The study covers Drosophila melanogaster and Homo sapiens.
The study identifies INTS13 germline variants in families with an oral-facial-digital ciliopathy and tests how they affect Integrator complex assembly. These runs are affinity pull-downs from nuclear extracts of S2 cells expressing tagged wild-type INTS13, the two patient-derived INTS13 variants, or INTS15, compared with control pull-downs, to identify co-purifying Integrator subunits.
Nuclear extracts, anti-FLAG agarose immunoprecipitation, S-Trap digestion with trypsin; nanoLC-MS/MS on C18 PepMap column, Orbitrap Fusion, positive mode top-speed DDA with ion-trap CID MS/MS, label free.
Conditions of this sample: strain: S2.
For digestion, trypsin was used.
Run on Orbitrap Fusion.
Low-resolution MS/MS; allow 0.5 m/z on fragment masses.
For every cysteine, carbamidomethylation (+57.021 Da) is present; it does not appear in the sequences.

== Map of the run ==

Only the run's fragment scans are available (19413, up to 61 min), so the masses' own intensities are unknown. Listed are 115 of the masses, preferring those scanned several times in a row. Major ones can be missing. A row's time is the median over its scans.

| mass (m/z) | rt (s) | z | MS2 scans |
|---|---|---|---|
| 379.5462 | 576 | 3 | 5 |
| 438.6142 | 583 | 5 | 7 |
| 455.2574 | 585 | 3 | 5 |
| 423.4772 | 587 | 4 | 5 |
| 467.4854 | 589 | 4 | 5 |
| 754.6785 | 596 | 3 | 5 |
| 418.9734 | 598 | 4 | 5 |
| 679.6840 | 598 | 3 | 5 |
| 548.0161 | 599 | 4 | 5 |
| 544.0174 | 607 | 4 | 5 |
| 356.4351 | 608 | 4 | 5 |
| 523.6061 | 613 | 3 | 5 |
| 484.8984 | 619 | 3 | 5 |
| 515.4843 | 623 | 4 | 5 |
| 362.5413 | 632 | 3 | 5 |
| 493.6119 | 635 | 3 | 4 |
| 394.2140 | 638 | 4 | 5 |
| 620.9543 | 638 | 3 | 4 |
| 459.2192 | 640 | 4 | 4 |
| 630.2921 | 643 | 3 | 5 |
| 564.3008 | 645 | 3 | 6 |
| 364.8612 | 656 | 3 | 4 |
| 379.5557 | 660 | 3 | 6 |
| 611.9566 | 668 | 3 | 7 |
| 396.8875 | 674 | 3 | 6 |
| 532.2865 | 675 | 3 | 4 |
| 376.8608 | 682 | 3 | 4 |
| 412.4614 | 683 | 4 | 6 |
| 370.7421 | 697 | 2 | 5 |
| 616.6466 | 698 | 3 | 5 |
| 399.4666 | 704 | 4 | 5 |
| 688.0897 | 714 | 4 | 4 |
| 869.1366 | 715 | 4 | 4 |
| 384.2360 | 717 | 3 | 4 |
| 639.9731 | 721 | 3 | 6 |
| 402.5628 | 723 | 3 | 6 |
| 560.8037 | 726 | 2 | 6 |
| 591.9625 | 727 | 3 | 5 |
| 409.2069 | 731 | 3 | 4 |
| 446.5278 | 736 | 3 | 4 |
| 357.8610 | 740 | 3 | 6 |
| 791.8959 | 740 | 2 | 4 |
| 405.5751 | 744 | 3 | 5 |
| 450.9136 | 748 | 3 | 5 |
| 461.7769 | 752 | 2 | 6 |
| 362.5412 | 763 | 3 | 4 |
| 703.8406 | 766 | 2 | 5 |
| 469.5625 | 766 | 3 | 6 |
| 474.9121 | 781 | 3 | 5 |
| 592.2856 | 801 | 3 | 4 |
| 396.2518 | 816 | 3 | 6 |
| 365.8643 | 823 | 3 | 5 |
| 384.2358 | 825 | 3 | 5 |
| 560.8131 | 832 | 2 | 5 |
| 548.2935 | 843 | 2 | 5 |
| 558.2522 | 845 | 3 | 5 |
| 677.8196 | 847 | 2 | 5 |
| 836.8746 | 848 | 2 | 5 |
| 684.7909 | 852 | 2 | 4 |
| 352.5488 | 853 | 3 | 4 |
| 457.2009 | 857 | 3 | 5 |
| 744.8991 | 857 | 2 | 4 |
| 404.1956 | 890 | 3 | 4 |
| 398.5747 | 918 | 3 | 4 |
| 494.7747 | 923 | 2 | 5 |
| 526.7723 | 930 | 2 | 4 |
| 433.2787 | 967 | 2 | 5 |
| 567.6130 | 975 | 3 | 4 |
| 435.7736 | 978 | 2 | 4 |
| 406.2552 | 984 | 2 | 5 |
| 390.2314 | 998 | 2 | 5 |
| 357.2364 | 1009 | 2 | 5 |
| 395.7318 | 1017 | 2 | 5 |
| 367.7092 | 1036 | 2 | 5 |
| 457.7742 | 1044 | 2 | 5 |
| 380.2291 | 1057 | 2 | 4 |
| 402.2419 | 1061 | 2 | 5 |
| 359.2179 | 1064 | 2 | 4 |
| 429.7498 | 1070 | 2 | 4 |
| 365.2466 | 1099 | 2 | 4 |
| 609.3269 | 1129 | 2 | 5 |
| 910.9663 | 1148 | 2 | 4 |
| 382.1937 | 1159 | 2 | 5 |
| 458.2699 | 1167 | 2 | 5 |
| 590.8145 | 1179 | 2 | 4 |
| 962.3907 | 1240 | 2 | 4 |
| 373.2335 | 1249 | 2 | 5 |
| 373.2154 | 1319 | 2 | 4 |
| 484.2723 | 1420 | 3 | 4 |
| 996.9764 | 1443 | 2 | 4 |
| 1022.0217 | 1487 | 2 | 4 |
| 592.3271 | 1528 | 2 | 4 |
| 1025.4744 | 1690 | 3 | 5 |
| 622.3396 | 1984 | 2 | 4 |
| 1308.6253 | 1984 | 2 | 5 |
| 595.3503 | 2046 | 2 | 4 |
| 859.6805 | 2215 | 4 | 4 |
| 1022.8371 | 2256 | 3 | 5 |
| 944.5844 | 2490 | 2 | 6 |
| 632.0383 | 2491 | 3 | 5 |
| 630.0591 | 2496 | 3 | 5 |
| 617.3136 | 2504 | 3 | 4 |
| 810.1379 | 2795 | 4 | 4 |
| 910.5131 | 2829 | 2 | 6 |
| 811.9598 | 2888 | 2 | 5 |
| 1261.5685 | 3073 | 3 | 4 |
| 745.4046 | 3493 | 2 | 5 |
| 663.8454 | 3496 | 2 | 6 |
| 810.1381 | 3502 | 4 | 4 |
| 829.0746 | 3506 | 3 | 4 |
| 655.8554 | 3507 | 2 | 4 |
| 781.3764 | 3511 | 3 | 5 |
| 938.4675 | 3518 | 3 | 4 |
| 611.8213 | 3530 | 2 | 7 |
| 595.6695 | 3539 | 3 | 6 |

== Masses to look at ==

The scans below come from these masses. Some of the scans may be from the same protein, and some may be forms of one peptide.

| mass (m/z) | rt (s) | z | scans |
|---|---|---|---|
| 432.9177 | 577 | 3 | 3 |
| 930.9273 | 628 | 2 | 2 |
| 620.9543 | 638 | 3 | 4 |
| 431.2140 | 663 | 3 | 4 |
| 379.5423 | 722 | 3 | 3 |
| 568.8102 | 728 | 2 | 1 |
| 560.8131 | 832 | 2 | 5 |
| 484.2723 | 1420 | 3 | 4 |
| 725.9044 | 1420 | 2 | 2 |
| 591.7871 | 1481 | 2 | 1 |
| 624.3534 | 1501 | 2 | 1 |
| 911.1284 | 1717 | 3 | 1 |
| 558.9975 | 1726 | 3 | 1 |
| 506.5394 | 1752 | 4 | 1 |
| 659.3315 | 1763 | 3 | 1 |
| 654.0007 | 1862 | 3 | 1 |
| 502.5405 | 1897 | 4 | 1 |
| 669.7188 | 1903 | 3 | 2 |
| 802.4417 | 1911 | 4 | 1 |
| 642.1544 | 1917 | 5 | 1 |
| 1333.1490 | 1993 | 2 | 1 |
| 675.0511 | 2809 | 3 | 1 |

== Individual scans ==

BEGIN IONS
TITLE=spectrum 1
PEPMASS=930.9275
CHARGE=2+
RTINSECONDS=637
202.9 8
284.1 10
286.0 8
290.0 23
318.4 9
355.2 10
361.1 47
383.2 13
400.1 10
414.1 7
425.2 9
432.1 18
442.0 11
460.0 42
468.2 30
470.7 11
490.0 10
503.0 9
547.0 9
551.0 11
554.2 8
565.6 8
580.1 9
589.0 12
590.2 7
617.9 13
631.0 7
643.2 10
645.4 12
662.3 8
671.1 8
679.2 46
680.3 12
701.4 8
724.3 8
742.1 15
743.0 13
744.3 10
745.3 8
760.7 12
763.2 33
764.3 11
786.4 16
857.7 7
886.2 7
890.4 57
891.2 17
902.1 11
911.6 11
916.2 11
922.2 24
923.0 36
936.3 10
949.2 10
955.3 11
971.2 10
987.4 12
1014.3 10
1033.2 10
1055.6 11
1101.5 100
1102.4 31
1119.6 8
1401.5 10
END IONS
Annotation:
ion	m/z
y2	284.1
y4	468.2
y6	679.2
y8	890.4
y9^2	503.0
y10	1101.5
y13	1401.5
y13^2	701.4
y15^2	786.4
b3	290.0
b4	361.1
b5	460.0
b6	589.0
b10	971.2
b17^2	857.7
y6-17	662.3
y9-17	987.4
b8-18	742.1
a5	432.1
y6 iso1	680.3
y10 iso1	1102.4
Proposed peptide: SSDAVEGNPNPNPNPSHK - almost certain
From: Integrator complex subunit 14 (IntS14, Q9VPY0)

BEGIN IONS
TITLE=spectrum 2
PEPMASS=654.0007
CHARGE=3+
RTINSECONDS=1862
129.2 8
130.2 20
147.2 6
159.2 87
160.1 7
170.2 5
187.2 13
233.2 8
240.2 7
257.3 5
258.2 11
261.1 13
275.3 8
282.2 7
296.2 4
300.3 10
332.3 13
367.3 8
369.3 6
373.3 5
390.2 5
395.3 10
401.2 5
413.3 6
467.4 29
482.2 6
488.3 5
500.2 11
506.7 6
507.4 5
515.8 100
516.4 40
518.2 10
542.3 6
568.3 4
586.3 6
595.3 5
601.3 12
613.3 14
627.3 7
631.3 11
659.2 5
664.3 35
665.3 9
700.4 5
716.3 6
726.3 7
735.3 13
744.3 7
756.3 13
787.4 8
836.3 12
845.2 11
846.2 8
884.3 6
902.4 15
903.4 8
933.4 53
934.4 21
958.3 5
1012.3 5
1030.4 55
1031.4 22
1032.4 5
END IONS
Annotation:
ion	m/z
y1	147.2
y5	664.3
y6	735.3
y7	836.3
y8	933.4
y8^2	467.4
y9	1030.4
y9^2	515.8
b2	261.1
b5	518.2
b6	631.3
b7	744.3
y9-18^2	506.7
b4-18	401.2
b5-18	500.2
b7-18	726.3
b11^2 or b6-18	613.3
imm. W	159.2
y8 iso1	934.4
y9 iso1	1031.4
Proposed peptide: MEASVLLWPPTAPYEQK - almost certain
From: Integrator complex subunit 14 (IntS14, Q9VPY0)

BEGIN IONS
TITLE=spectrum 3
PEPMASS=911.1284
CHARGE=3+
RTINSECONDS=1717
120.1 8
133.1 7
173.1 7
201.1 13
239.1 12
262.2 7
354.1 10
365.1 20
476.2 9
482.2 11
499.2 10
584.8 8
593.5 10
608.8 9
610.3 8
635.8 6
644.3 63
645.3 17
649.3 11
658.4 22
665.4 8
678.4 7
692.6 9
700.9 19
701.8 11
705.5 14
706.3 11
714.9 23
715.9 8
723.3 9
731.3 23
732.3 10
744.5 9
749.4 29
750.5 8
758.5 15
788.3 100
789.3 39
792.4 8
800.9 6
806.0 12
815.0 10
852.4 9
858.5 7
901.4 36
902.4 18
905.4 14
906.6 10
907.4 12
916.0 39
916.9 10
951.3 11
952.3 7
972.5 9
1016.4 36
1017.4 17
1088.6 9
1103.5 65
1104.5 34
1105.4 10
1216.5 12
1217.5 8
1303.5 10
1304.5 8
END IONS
Annotation:
ion	m/z
y2	262.2
y4	476.2
y6	644.3
y7	731.3
y8	788.3
y9	901.4
y10	1016.4
y11	1103.5
y12	1216.5
y12^2	608.8
y13	1303.5
b2	239.1
b3	354.1
b4	482.2
b5	610.3
b6	723.3
b7	852.4
b8	951.3
b10^2	584.8
b11^2	658.4
b12^2	714.9
b13^2	758.5
b14^2	815.0
b15^2	858.5
b16^2	916.0
b17^2	972.5
b13-18^2	749.4
b14-18^2	806.0
b16-17^2 or b16-18^2	907.4
p-18^3	905.4
y6 iso1	645.3
y7 iso1	732.3
y8 iso1	789.3
y9 iso1	902.4
b8 iso1	952.3
y10 iso1	1017.4
y11 iso1	1104.5
y12 iso1	1217.5
y13 iso1	1304.5
Proposed peptide: HTDQKIEVCGFLSLSDIGSPATLSR - almost certain
From: Integrator complex subunit 14 (IntS14, Q9VPY0)

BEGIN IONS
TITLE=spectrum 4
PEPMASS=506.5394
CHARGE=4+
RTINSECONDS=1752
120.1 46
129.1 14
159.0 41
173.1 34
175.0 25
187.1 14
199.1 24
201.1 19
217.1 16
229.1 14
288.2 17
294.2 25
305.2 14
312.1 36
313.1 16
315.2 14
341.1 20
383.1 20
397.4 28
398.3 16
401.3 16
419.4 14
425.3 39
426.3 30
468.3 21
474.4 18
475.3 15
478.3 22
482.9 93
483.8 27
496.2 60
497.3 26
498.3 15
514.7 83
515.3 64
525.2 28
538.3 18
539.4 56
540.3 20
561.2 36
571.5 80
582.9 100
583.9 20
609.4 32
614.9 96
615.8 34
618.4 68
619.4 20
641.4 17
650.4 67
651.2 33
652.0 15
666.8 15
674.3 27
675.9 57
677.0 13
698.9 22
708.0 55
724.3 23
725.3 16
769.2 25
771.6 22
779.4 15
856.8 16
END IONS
Annotation:
ion	m/z
y1	175.0
y5	525.2
y6^2	341.1
y9^2	514.7
y10^2	571.5
y11^2	614.9
y12^2	650.4
y13^2	708.0
b2	199.1
b3	312.1
b4	425.3
b5	496.2
b6	609.4
b7	724.3
b5-18	478.3
a5	468.3
b5 iso1	497.3
Proposed peptide: PTLIALDASLSM[Oxidation]LRPVPGR - almost certain
From: Integrator complex subunit 14 (IntS14, Q9VPY0)

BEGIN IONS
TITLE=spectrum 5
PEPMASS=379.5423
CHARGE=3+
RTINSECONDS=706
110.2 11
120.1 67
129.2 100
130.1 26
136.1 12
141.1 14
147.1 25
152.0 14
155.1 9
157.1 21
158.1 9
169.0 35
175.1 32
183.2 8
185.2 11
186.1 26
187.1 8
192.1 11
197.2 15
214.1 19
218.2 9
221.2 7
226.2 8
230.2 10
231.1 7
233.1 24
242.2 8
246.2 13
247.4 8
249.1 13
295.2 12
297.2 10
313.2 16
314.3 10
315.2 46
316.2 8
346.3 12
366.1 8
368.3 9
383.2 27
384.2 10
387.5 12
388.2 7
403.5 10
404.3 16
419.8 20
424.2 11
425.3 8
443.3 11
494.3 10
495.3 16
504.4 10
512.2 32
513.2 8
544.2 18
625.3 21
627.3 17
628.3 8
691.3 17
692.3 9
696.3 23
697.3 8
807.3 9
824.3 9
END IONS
Annotation:
ion	m/z
y1	147.1
y2	218.2
y3	315.2
y4	443.3
y6	691.3
y6^2	346.3
y7^2	419.8
b2	186.1
y1-18	129.2
b2-17	169.0
b5^2 or y3-18	297.2
imm. F	120.1
y6 iso1	692.3
Proposed peptide: GQLFM[Oxidation]TKPAK - almost certain
From: Integrator complex subunit 14 (IntS14, Q9VPY0)

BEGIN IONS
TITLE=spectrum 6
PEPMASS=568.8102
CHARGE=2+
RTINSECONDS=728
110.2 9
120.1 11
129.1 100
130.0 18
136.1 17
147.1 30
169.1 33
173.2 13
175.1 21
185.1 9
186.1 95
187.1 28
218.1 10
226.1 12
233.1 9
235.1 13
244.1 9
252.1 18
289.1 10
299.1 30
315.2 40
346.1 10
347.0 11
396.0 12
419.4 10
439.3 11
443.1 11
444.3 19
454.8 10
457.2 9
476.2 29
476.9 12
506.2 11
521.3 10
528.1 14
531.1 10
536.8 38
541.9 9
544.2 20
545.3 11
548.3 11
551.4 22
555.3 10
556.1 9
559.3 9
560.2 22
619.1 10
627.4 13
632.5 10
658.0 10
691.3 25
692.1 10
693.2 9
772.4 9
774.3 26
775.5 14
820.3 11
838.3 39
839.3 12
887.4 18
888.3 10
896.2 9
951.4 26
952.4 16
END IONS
The same neutral mass as scan 5, at another charge and at about the same time. Shared peaks include scan 5's b2, y1, y2, y3, y4, y6 and y6^2.
Annotation:
ion	m/z
y1	147.1
y2	218.1
y3	315.2
y4	443.1
y5	544.2
y6	691.3
y6^2	346.1
y7	838.3
y8	951.4
b2	186.1
b3	299.1
y1-18	129.1
b2-17	169.1
imm. F	120.1
y6 iso1	692.1
y7 iso1	839.3
y8 iso1	952.4
Proposed peptide: GQLFM[Oxidation]TKPAK - almost certain
From: Integrator complex subunit 14 (IntS14, Q9VPY0)

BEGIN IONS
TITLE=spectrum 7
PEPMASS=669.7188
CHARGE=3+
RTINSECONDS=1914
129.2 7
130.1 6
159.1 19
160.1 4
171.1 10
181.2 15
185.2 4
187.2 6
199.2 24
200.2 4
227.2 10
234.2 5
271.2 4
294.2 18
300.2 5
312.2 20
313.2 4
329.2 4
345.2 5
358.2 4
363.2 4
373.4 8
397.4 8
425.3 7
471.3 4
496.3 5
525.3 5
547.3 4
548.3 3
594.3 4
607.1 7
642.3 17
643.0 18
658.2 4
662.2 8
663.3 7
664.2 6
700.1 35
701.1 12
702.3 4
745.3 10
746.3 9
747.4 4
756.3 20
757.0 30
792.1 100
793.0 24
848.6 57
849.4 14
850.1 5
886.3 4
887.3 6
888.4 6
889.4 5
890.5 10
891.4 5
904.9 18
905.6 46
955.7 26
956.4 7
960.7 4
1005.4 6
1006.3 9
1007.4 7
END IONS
Relative to scan 4, the neutral mass is about 15.99 Da lighter. The peaks in common include that scan's b2, b3, b4, b5 and y5. Moved by the same mass, divided by the ion's charge: scan 4's y12^2 to 642.3, y13^2 to 700.1.
Annotation:
ion	m/z
y3	329.2
y5	525.3
y12^2	642.3
y13^2	700.1
y14^2	756.3
y15^2	792.1
y16^2	848.6
y17^2	904.9
y18^2	955.7
b2	199.2
b3	312.2
b4	425.3
b5	496.3
b2-18	181.2
b3-18	294.2
a2	171.1
Proposed peptide: PTLIALDASLSMLRPVPGR - almost certain
From: Integrator complex subunit 14 (IntS14, Q9VPY0)

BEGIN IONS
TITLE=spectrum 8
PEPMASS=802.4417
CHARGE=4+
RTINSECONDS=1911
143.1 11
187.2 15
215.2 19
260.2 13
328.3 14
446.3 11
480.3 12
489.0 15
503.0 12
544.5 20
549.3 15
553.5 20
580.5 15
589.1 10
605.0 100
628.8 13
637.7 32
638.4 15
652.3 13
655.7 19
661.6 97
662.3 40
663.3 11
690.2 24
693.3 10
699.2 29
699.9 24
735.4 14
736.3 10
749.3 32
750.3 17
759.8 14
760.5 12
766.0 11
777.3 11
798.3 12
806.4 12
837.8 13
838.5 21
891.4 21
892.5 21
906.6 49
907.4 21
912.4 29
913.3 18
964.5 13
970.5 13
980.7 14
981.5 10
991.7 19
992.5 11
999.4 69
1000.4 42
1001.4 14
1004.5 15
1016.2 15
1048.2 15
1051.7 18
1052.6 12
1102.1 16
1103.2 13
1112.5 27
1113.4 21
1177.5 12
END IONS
Annotation:
ion	m/z
y2	260.2
y7	749.3
y8	912.4
y9	999.4
y10	1112.5
y18^2	980.7
y19^2	1016.2
y20^2	1051.7
y21^2	1102.1
y21^3	735.4
b5	549.3
b7	777.3
b8	891.4
b8^2	446.3
b9	1004.5
b9^2	503.0
b10^2	553.5
b16^2	837.8
b17^2	906.6
b17^3	605.0
b18^3	637.7
b19^2	991.7
b19^3	661.6
b20^2	1048.2
a2	143.1
y6 or b6	662.3
y7 iso1	750.3
y8 iso1	913.3
y9 iso1	1000.4
y10 iso1	1113.4
Proposed peptide: GIQHLLDNLTAAGKLEHVALLSYSTTAELK - almost certain
From: Integrator complex subunit 14 (IntS14, Q9VPY0)

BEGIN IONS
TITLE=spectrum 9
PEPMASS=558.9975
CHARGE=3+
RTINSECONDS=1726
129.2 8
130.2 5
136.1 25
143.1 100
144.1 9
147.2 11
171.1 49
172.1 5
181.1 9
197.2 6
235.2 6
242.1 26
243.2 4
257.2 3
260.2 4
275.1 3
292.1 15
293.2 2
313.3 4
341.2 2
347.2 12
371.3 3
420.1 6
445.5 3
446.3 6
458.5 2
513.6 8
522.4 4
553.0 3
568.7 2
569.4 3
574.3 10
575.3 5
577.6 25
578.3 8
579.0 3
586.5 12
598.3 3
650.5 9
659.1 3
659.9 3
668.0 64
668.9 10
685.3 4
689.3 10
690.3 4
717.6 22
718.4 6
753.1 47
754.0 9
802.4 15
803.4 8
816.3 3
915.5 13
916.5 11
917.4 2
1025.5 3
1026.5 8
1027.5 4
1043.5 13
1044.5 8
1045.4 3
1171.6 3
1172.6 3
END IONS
Annotation:
ion	m/z
y1	147.2
y2	260.2
y3	347.2
y4	446.3
y5	574.3
y6	689.3
y7	802.4
y8	915.5
y8^2	458.5
y9	1043.5
y9^2	522.4
y10	1171.6
y10^2	586.5
y11^2	668.0
y12^2	717.6
y13^2	753.1
b2	171.1
b3	242.1
b4	341.2
a2	143.1
imm. Y	136.1
y5 iso1	575.3
y6 iso1	690.3
y7 iso1	803.4
y9 iso1	1044.5
y10 iso1	1172.6
Proposed peptide: GLAVYQQLLDKVSLK - almost certain
From: Integrator complex subunit 14 (IntS14, Q9VPY0)

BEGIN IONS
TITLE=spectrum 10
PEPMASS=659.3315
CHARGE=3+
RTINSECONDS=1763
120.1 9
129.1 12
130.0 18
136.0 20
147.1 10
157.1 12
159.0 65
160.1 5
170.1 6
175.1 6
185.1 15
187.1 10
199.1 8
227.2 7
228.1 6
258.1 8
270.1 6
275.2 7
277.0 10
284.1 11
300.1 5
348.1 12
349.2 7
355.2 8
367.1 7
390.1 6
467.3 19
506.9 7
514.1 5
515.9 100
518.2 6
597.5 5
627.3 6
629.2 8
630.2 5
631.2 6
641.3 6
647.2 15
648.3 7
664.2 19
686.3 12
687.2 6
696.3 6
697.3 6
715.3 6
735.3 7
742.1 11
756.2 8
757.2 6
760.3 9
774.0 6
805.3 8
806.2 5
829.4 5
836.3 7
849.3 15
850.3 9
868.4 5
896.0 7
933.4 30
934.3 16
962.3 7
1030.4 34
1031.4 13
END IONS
Relative to scan 2, this peptide measures about 15.99 Da heavier. Recurring here: scan 2's y1, y5, y6, y7, y8, y8^2, y9 and y9^2. Shifted by that mass: that scan's b2 to 277.0, b6 to 647.2, b7 to 760.3.
Annotation:
ion	m/z
y1	147.1
y2	275.2
y4^2	284.1
y5	664.2
y6	735.3
y7	836.3
y8	933.4
y8^2	467.3
y9	1030.4
y9^2	515.9
b2	277.0
b3	348.1
b6	647.2
b7	760.3
y1-18	129.1
y1-17	130.0
y2-17	258.1
b6-18	629.2
b13-18^2	696.3
imm. Y	136.0
imm. W	159.0
b6 iso1	648.3
y8 iso1	934.3
y9 iso1	1031.4
Proposed peptide: M[Oxidation]EASVLLWPPTAPYEQK - almost certain
From: Integrator complex subunit 14 (IntS14, Q9VPY0)

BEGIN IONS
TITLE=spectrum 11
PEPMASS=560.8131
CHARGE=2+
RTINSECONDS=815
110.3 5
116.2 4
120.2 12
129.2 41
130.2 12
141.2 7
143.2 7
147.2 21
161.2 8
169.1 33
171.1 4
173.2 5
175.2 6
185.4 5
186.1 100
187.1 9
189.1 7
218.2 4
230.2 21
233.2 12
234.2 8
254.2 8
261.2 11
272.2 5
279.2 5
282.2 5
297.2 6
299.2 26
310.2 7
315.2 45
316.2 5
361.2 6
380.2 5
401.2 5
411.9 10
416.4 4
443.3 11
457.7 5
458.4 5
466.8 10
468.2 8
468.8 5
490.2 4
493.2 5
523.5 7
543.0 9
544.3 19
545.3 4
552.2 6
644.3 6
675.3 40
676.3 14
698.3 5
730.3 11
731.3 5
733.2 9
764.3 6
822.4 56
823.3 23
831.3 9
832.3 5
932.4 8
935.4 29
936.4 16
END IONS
Relative to scan 5, the neutral mass is about 15.99 Da lighter. Shared peaks include scan 5's b2, y1, y2, y3 and y4. Shifted by that mass, divided by the ion's charge: that scan's y6 to 675.3, y7^2 to 411.9.
Annotation:
ion	m/z
y1	147.2
y2	218.2
y3	315.2
y4	443.3
y5	544.3
y6	675.3
y7	822.4
y7^2	411.9
y8	935.4
b2	186.1
b3	299.2
y1-18	129.2
y3-18	297.2
b2-17	169.1
b3-17	282.2
imm. F	120.2
y5 iso1	545.3
y6 iso1	676.3
y7 iso1	823.3
y8 iso1	936.4
Proposed peptide: GQLFMTKPAK - almost certain
From: Integrator complex subunit 14 (IntS14, Q9VPY0)

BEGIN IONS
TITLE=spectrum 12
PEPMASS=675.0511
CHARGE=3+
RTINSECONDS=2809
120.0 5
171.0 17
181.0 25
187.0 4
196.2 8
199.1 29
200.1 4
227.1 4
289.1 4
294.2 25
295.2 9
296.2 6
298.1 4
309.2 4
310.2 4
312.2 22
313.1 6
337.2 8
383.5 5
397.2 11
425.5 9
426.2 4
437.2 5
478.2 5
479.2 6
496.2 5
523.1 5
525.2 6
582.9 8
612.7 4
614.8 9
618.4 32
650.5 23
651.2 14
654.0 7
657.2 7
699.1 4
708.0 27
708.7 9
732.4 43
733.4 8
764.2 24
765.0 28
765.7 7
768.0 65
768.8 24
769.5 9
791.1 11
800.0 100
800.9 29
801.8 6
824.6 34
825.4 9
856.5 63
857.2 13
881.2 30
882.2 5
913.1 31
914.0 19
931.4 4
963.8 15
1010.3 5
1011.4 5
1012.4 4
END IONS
Same neutral mass as scan 4, in a different charge state, but 18 min later. Shared peaks include that scan's b2, b3, b4, b5, y11^2, y12^2 and y13^2.
Annotation:
ion	m/z
y11^2	614.8
y12^2	650.5
y13^2	708.0
y15^2	800.0
y16^2	856.5
y17^2	913.1
y18^2	963.8
b2	199.1
b3	312.2
b4	425.5
b5	496.2
y15-18^2	791.1
b2-18	181.0
b3-18	294.2
b5-18	478.2
a2	171.0
a4	397.2
Proposed peptide: PTLIALDASLSM[Oxidation]LRPVPGR - almost certain
From: Integrator complex subunit 14 (IntS14, Q9VPY0)

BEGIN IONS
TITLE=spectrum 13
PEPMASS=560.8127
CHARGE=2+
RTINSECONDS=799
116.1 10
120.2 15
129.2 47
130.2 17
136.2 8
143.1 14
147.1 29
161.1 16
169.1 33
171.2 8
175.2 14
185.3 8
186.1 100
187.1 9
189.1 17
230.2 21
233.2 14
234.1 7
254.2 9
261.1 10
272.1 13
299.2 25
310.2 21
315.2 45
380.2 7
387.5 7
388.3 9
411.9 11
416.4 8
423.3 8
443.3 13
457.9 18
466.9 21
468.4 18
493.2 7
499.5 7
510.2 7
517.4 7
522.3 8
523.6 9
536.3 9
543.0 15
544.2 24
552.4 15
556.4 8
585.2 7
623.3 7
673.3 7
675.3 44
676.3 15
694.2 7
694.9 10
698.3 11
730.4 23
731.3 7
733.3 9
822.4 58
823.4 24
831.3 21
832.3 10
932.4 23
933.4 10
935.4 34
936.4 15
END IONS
Same precursor as scan 11 and at about the same time. Recurring here: that scan's y1, y3, y4, y5, y6, y7, y7^2 and y8.
Annotation:
ion	m/z
y1	147.1
y3	315.2
y4	443.3
y5	544.2
y6	675.3
y7	822.4
y7^2	411.9
y8	935.4
y8^2	468.4
b2	186.1
b3	299.2
y1-18	129.2
b2-17	169.1
imm. F	120.2
y6 iso1	676.3
y7 iso1	823.4
y8 iso1	936.4
Proposed peptide: GQLFMTKPAK - almost certain
From: Integrator complex subunit 14 (IntS14, Q9VPY0)

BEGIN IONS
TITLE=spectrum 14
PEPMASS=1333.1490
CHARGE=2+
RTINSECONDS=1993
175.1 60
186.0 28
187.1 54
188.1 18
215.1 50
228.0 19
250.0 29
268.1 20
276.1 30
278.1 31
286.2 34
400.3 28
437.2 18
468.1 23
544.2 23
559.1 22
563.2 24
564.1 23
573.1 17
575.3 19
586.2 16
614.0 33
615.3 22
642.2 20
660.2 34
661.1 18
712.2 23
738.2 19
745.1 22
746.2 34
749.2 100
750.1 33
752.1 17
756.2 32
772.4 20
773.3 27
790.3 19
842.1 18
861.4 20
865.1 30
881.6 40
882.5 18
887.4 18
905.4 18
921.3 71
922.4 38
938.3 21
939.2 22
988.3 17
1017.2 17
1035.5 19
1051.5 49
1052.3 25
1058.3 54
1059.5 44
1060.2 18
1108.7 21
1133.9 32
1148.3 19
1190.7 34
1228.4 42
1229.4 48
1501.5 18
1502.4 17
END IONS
Annotation:
ion	m/z
y1	175.1
y2	276.1
y4	586.2
y5	749.2
y7	921.3
y8	1058.3
y10	1228.4
y12	1501.5
y14^2	881.6
y18^2	1133.9
y19^2	1190.7
b2	215.1
b3	286.2
b4	400.3
b5	563.2
b7	790.3
b9	1051.5
b3-18	268.1
b6-17	660.2
b7-18	772.4
b7-17	773.3
b8-17	887.4
a2	187.1
b6-17 iso1	661.1
y5 iso1	750.1
y7 iso1	922.4
y8 iso1	1059.5
y12 iso1	1502.4
Proposed peptide: TLANYNLNFICLGLHGDYYFTR - almost certain
From: Integrator complex subunit 14 (IntS14, Q9VPY0)

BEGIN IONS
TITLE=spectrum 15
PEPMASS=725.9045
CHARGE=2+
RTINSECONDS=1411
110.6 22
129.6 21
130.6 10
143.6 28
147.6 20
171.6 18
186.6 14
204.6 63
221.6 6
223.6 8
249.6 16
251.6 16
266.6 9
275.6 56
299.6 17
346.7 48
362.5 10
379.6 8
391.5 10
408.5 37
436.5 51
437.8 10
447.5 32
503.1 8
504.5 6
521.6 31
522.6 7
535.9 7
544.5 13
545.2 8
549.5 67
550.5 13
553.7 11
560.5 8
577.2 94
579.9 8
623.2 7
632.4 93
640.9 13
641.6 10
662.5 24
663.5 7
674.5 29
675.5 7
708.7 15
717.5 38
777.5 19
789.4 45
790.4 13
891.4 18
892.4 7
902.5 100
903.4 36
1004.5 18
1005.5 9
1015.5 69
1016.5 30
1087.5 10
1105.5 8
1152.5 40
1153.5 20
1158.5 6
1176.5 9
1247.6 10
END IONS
Compared with scan 8, this peptide measures about 1755.94 Da lighter. The peaks in common include that scan's b5, b7, b8, b9, b9^2 and b10^2.
Annotation:
ion	m/z
y3	275.6
y4	346.7
y5	447.5
y6	560.5
y7	674.5
y8	789.4
y9	902.5
y10	1015.5
y11	1152.5
y11^2	577.2
y12^2	640.9
b4	436.5
b5	549.5
b6	662.5
b7	777.5
b8	891.4
b9	1004.5
b9^2	503.1
b10	1105.5
b10^2	553.7
b11-18^2	579.9
b5 iso1	550.5
b6 iso1	663.5
y7 iso1	675.5
y8 iso1	790.4
b8 iso1	892.4
y9 iso1	903.4
b9 iso1	1005.5
y10 iso1	1016.5
y11 iso1	1153.5
Proposed peptide: GIQHLLDNLTAAGK - almost certain
From: Integrator complex subunit 14 (IntS14, Q9VPY0)

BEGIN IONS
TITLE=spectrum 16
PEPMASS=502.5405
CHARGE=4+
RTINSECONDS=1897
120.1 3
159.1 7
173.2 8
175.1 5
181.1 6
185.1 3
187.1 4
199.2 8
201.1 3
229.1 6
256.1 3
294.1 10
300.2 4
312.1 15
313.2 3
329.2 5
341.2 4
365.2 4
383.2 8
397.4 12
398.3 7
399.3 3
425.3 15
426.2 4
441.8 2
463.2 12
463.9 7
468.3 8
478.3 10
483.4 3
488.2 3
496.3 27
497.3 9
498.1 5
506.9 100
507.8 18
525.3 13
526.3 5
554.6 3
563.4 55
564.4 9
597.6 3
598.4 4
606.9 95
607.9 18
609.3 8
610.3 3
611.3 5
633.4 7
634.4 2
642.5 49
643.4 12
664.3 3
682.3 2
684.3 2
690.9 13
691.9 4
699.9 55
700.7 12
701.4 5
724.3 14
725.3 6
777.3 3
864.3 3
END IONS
The same neutral mass as scan 7, at another charge and at about the same time. Recurring here: that scan's b2, b3, b4, b5, y3, y5, y12^2 and y13^2.
Annotation:
ion	m/z
y1	175.1
y3	329.2
y5	525.3
y8^2	463.2
y9^2	506.9
y10^2	563.4
y11^2	606.9
y12^2	642.5
y13^2	699.9
b2	199.2
b3	312.1
b4	425.3
b5	496.3
b6	609.3
b7	724.3
b9^2	441.8
y13-18^2	690.9
b2-18	181.1
b3-18	294.1
b5-18	478.3
a5	468.3
b4 iso1	426.2
b5 iso1	497.3
y5 iso1	526.3
b6 iso1	610.3
b7 iso1	725.3
Proposed peptide: PTLIALDASLSMLRPVPGR - almost certain
From: Integrator complex subunit 14 (IntS14, Q9VPY0)

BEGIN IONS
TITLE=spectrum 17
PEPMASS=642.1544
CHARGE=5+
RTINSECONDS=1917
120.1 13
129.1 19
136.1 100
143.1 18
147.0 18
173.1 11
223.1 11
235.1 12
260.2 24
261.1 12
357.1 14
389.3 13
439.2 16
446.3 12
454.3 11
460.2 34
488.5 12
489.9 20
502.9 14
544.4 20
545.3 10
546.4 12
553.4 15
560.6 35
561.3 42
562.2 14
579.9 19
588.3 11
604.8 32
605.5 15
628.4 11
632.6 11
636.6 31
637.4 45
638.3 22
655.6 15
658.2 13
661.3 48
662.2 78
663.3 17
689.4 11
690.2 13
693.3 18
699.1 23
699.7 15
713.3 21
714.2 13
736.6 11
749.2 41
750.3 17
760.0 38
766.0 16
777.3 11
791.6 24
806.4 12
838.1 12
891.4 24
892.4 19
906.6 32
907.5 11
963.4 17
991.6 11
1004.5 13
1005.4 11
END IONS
The same neutral mass as scan 8, at another charge and at about the same time. Recurring here: scan 8's b10^2, b16^2, b17^2, b17^3, b19^2, b19^3, y2 and y7.
Annotation:
ion	m/z
y1	147.0
y2	260.2
y4	460.2
y5	561.3
y7	749.2
b7	777.3
b8	891.4
b8^2	446.3
b9	1004.5
b9^2	502.9
b10^2	553.4
b16^2	838.1
b17^2	906.6
b17^3	604.8
b19^2	991.6
b19^3	661.3
a2	143.1
b7^2 or y3	389.3
y6 or b6	662.2
imm. Y	136.1
y5 iso1	562.2
y7 iso1	750.3
Proposed peptide: GIQHLLDNLTAAGKLEHVALLSYSTTAELK - almost certain
From: Integrator complex subunit 14 (IntS14, Q9VPY0)

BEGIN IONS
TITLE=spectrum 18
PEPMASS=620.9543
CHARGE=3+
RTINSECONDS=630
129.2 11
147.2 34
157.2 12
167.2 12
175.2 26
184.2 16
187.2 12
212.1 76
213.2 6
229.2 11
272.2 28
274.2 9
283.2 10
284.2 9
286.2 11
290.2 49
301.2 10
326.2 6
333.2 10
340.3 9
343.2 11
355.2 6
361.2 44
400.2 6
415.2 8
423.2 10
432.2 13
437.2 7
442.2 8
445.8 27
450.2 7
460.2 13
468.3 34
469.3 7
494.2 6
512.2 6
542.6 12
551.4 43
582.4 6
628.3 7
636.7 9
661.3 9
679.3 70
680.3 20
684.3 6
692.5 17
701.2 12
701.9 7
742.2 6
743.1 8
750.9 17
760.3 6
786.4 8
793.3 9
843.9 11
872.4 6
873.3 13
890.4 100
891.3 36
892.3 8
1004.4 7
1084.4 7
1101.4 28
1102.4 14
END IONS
The same neutral mass as scan 1, at another charge and at about the same time. Recurring here: that scan's b4, b5, y4, y6, y8, y10, y13^2 and y15^2.
Annotation:
ion	m/z
y1	147.2
y4	468.3
y5	582.4
y6	679.3
y6^2	340.3
y7	793.3
y8	890.4
y8^2	445.8
y9	1004.4
y10	1101.4
y10^2	551.4
y12^2	636.7
y13^2	701.2
y14^2	750.9
y15^2	786.4
y16^2	843.9
b2	175.2
b3	290.2
b4	361.2
b5	460.2
b8	760.3
y4-18	450.2
y6-18	661.3
y8-18	872.4
y8-17	873.3
y13-18^2	692.5
b2-18	157.2
b3-18	272.2
b4-18	343.2
b5-18	442.2
a4	333.2
a5	432.2
y4 iso1	469.3
y6 iso1	680.3
y8 iso1	891.3
y10 iso1	1102.4
Proposed peptide: SSDAVEGNPNPNPNPSHK - almost certain
From: Integrator complex subunit 14 (IntS14, Q9VPY0)

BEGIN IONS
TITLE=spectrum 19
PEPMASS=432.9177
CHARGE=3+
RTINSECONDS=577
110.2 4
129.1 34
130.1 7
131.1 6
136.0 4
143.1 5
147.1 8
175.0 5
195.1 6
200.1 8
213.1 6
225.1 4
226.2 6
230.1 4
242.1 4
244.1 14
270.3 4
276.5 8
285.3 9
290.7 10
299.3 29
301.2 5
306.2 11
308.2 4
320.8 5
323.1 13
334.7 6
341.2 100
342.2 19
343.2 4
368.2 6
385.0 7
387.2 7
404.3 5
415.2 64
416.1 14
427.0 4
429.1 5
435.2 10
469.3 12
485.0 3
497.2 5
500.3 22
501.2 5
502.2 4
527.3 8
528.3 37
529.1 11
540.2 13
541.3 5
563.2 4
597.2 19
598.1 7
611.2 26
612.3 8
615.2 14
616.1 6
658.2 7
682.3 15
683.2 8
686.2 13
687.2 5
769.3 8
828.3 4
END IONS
Annotation:
ion	m/z
y1	147.1
y3	341.2
y4	469.3
y5	540.2
y6	611.2
y6^2	306.2
y7	682.3
y8	769.3
b3	301.2
b4	415.2
b5	528.3
b6	615.2
b6^2	308.2
b7	686.2
b9	828.3
y3-18	323.1
b6-18	597.2
b6-18^2	299.3
a5	500.3
a1 or y1-18	129.1
y2 or b2	244.1
b4 iso1	416.1
b5 iso1	529.1
y5 iso1	541.3
b6-18 iso1	598.1
y6 iso1	612.3
b6 iso1	616.1
y7 iso1	683.2
b7 iso1	687.2
Proposed peptide: RSGNLSAAAKPPK - almost certain
From: Integrator complex subunit 14 (IntS14, Q9VPY0)

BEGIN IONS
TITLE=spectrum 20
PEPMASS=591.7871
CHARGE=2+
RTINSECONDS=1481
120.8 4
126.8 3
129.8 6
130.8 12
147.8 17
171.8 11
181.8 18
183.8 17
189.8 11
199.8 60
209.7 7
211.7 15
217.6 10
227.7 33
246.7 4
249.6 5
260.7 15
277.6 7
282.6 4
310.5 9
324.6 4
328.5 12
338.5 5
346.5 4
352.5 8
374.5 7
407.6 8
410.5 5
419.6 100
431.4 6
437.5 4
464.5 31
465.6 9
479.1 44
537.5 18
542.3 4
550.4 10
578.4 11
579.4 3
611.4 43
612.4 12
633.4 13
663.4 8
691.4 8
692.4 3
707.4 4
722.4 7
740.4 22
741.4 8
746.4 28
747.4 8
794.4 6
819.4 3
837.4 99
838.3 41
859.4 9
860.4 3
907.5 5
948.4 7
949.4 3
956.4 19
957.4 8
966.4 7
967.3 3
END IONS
Annotation:
ion	m/z
y3	407.6
y4	464.5
y5	611.4
y6	740.4
y7	837.4
y7^2	419.6
y6-18	722.4
y7-18	819.4
a6	691.4
y4 iso1	465.6
y5 iso1	612.4
y6 iso1	741.4
y7 iso1	838.3
Proposed peptide: ESEPEFGFLK - almost certain
From: Integrator complex subunit 14 (IntS14, Q9VPY0)

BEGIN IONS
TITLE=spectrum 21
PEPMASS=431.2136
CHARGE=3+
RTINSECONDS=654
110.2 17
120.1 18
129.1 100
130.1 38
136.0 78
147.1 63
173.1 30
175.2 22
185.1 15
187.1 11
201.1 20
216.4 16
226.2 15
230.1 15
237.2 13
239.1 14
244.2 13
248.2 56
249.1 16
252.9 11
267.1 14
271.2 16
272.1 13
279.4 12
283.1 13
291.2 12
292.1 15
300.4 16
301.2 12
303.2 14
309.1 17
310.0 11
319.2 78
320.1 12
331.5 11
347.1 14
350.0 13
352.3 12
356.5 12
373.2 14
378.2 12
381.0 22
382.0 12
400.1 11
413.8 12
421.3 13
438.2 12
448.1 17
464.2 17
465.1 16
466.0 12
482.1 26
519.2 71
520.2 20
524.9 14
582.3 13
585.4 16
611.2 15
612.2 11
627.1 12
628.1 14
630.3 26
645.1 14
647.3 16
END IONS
Annotation:
ion	m/z
y1	147.1
y2	248.2
y3	319.2
y5	519.2
y6	647.3
y9^2	524.9
b2	244.2
b3	381.0
b4	482.1
b5	645.1
y1-18	129.1
imm. Y	136.0
y5 iso1	520.2
Proposed peptide: NEHTYQSLATK - almost certain
From: Integrator complex subunit 14 (IntS14, Q9VPY0)

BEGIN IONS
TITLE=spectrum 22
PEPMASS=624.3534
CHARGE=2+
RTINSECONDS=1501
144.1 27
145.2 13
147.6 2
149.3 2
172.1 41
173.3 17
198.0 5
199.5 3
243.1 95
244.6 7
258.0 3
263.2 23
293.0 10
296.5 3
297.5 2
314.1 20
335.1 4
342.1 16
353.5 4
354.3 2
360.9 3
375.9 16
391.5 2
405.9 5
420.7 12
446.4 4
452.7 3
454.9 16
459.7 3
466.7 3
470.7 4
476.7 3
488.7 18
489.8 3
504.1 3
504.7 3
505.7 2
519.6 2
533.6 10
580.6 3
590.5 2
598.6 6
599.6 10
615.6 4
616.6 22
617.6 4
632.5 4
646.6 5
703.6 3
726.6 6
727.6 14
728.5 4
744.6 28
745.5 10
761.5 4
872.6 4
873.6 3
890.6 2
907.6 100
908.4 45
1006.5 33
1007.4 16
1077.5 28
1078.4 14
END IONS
Annotation:
ion	m/z
y5	616.6
y6	744.6
y7	907.6
y8	1006.5
y9	1077.5
b6	632.5
y5-18	598.6
y6-18	726.6
y6-17	727.6
y7-17	890.6
y5 iso1	617.6
y6-17 iso1	728.5
y6 iso1	745.5
y7 iso1	908.4
y8 iso1	1007.4
y9 iso1	1078.4
Proposed peptide: GLAVYQQLLDK - almost certain
From: Integrator complex subunit 14 (IntS14, Q9VPY0)

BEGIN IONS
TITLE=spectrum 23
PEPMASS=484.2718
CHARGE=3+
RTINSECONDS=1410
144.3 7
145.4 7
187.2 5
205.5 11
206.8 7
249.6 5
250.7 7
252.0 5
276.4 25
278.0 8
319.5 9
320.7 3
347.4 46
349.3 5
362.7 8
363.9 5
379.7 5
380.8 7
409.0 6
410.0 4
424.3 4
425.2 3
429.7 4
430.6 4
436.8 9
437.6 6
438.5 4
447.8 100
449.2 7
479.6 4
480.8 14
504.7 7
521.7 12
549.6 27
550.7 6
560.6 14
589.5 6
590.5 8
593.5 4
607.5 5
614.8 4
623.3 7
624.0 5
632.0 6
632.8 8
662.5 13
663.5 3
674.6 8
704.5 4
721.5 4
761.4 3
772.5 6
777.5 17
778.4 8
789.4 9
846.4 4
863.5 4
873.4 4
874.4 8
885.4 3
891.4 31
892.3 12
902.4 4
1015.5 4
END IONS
Same neutral mass as scan 15, at another charge and at about the same time. The peaks in common include that scan's b5, b6, b7, b8, y6, y7 and y8.
Annotation:
ion	m/z
y6	560.6
y7	674.6
y8	789.4
b5	549.6
b6	662.5
b7	777.5
b8	891.4
y2-17	187.2
b5 iso1	550.7
b6 iso1	663.5
b7 iso1	778.4
b8 iso1	892.3
Proposed peptide: GIQHLLDNLTAAGK - highly likely
From: Integrator complex subunit 14 (IntS14, Q9VPY0)

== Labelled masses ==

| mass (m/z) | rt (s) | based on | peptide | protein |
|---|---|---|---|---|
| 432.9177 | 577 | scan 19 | RSGNLSAAAKPPK | IntS14 |
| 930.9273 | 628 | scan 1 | SSDAVEGNPNPNPNPSHK | IntS14 |
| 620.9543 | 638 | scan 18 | SSDAVEGNPNPNPNPSHK | IntS14 |
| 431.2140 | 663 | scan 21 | NEHTYQSLATK | IntS14 |
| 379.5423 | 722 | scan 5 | GQLFM[Oxidation]TKPAK | IntS14 |
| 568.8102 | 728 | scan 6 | GQLFM[Oxidation]TKPAK | IntS14 |
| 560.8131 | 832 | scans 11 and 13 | GQLFMTKPAK | IntS14 |
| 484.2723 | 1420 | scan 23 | GIQHLLDNLTAAGK | IntS14 |
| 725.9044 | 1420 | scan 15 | GIQHLLDNLTAAGK | IntS14 |
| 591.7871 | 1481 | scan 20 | ESEPEFGFLK | IntS14 |
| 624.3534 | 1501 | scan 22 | GLAVYQQLLDK | IntS14 |
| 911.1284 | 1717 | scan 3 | HTDQKIEVCGFLSLSDIGSPATLSR | IntS14 |
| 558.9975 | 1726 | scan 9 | GLAVYQQLLDKVSLK | IntS14 |
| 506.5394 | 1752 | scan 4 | PTLIALDASLSM[Oxidation]LRPVPGR | IntS14 |
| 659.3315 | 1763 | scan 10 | M[Oxidation]EASVLLWPPTAPYEQK | IntS14 |
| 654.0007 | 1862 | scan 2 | MEASVLLWPPTAPYEQK | IntS14 |
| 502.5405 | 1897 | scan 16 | PTLIALDASLSMLRPVPGR | IntS14 |
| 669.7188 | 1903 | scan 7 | PTLIALDASLSMLRPVPGR | IntS14 |
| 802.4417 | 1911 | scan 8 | GIQHLLDNLTAAGKLEHVALLSYSTTAELK | IntS14 |
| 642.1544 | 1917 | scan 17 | GIQHLLDNLTAAGKLEHVALLSYSTTAELK | IntS14 |
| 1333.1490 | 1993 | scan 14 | TLANYNLNFICLGLHGDYYFTR | IntS14 |
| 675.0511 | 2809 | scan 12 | PTLIALDASLSM[Oxidation]LRPVPGR | IntS14 |

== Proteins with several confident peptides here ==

- Scans 1, 2, 3, 4, 5, 6, 7, 8, 9, 10, 11, 12, 13, 14, 15, 16, 17, 18, 19, 20, 21, 22 and 23: 13 peptides of Integrator complex subunit 14 (IntS14, Q9VPY0). These scans cover residues 2-61, 134-208, 243-259, 271-295 and 312-324 of its 587 residues.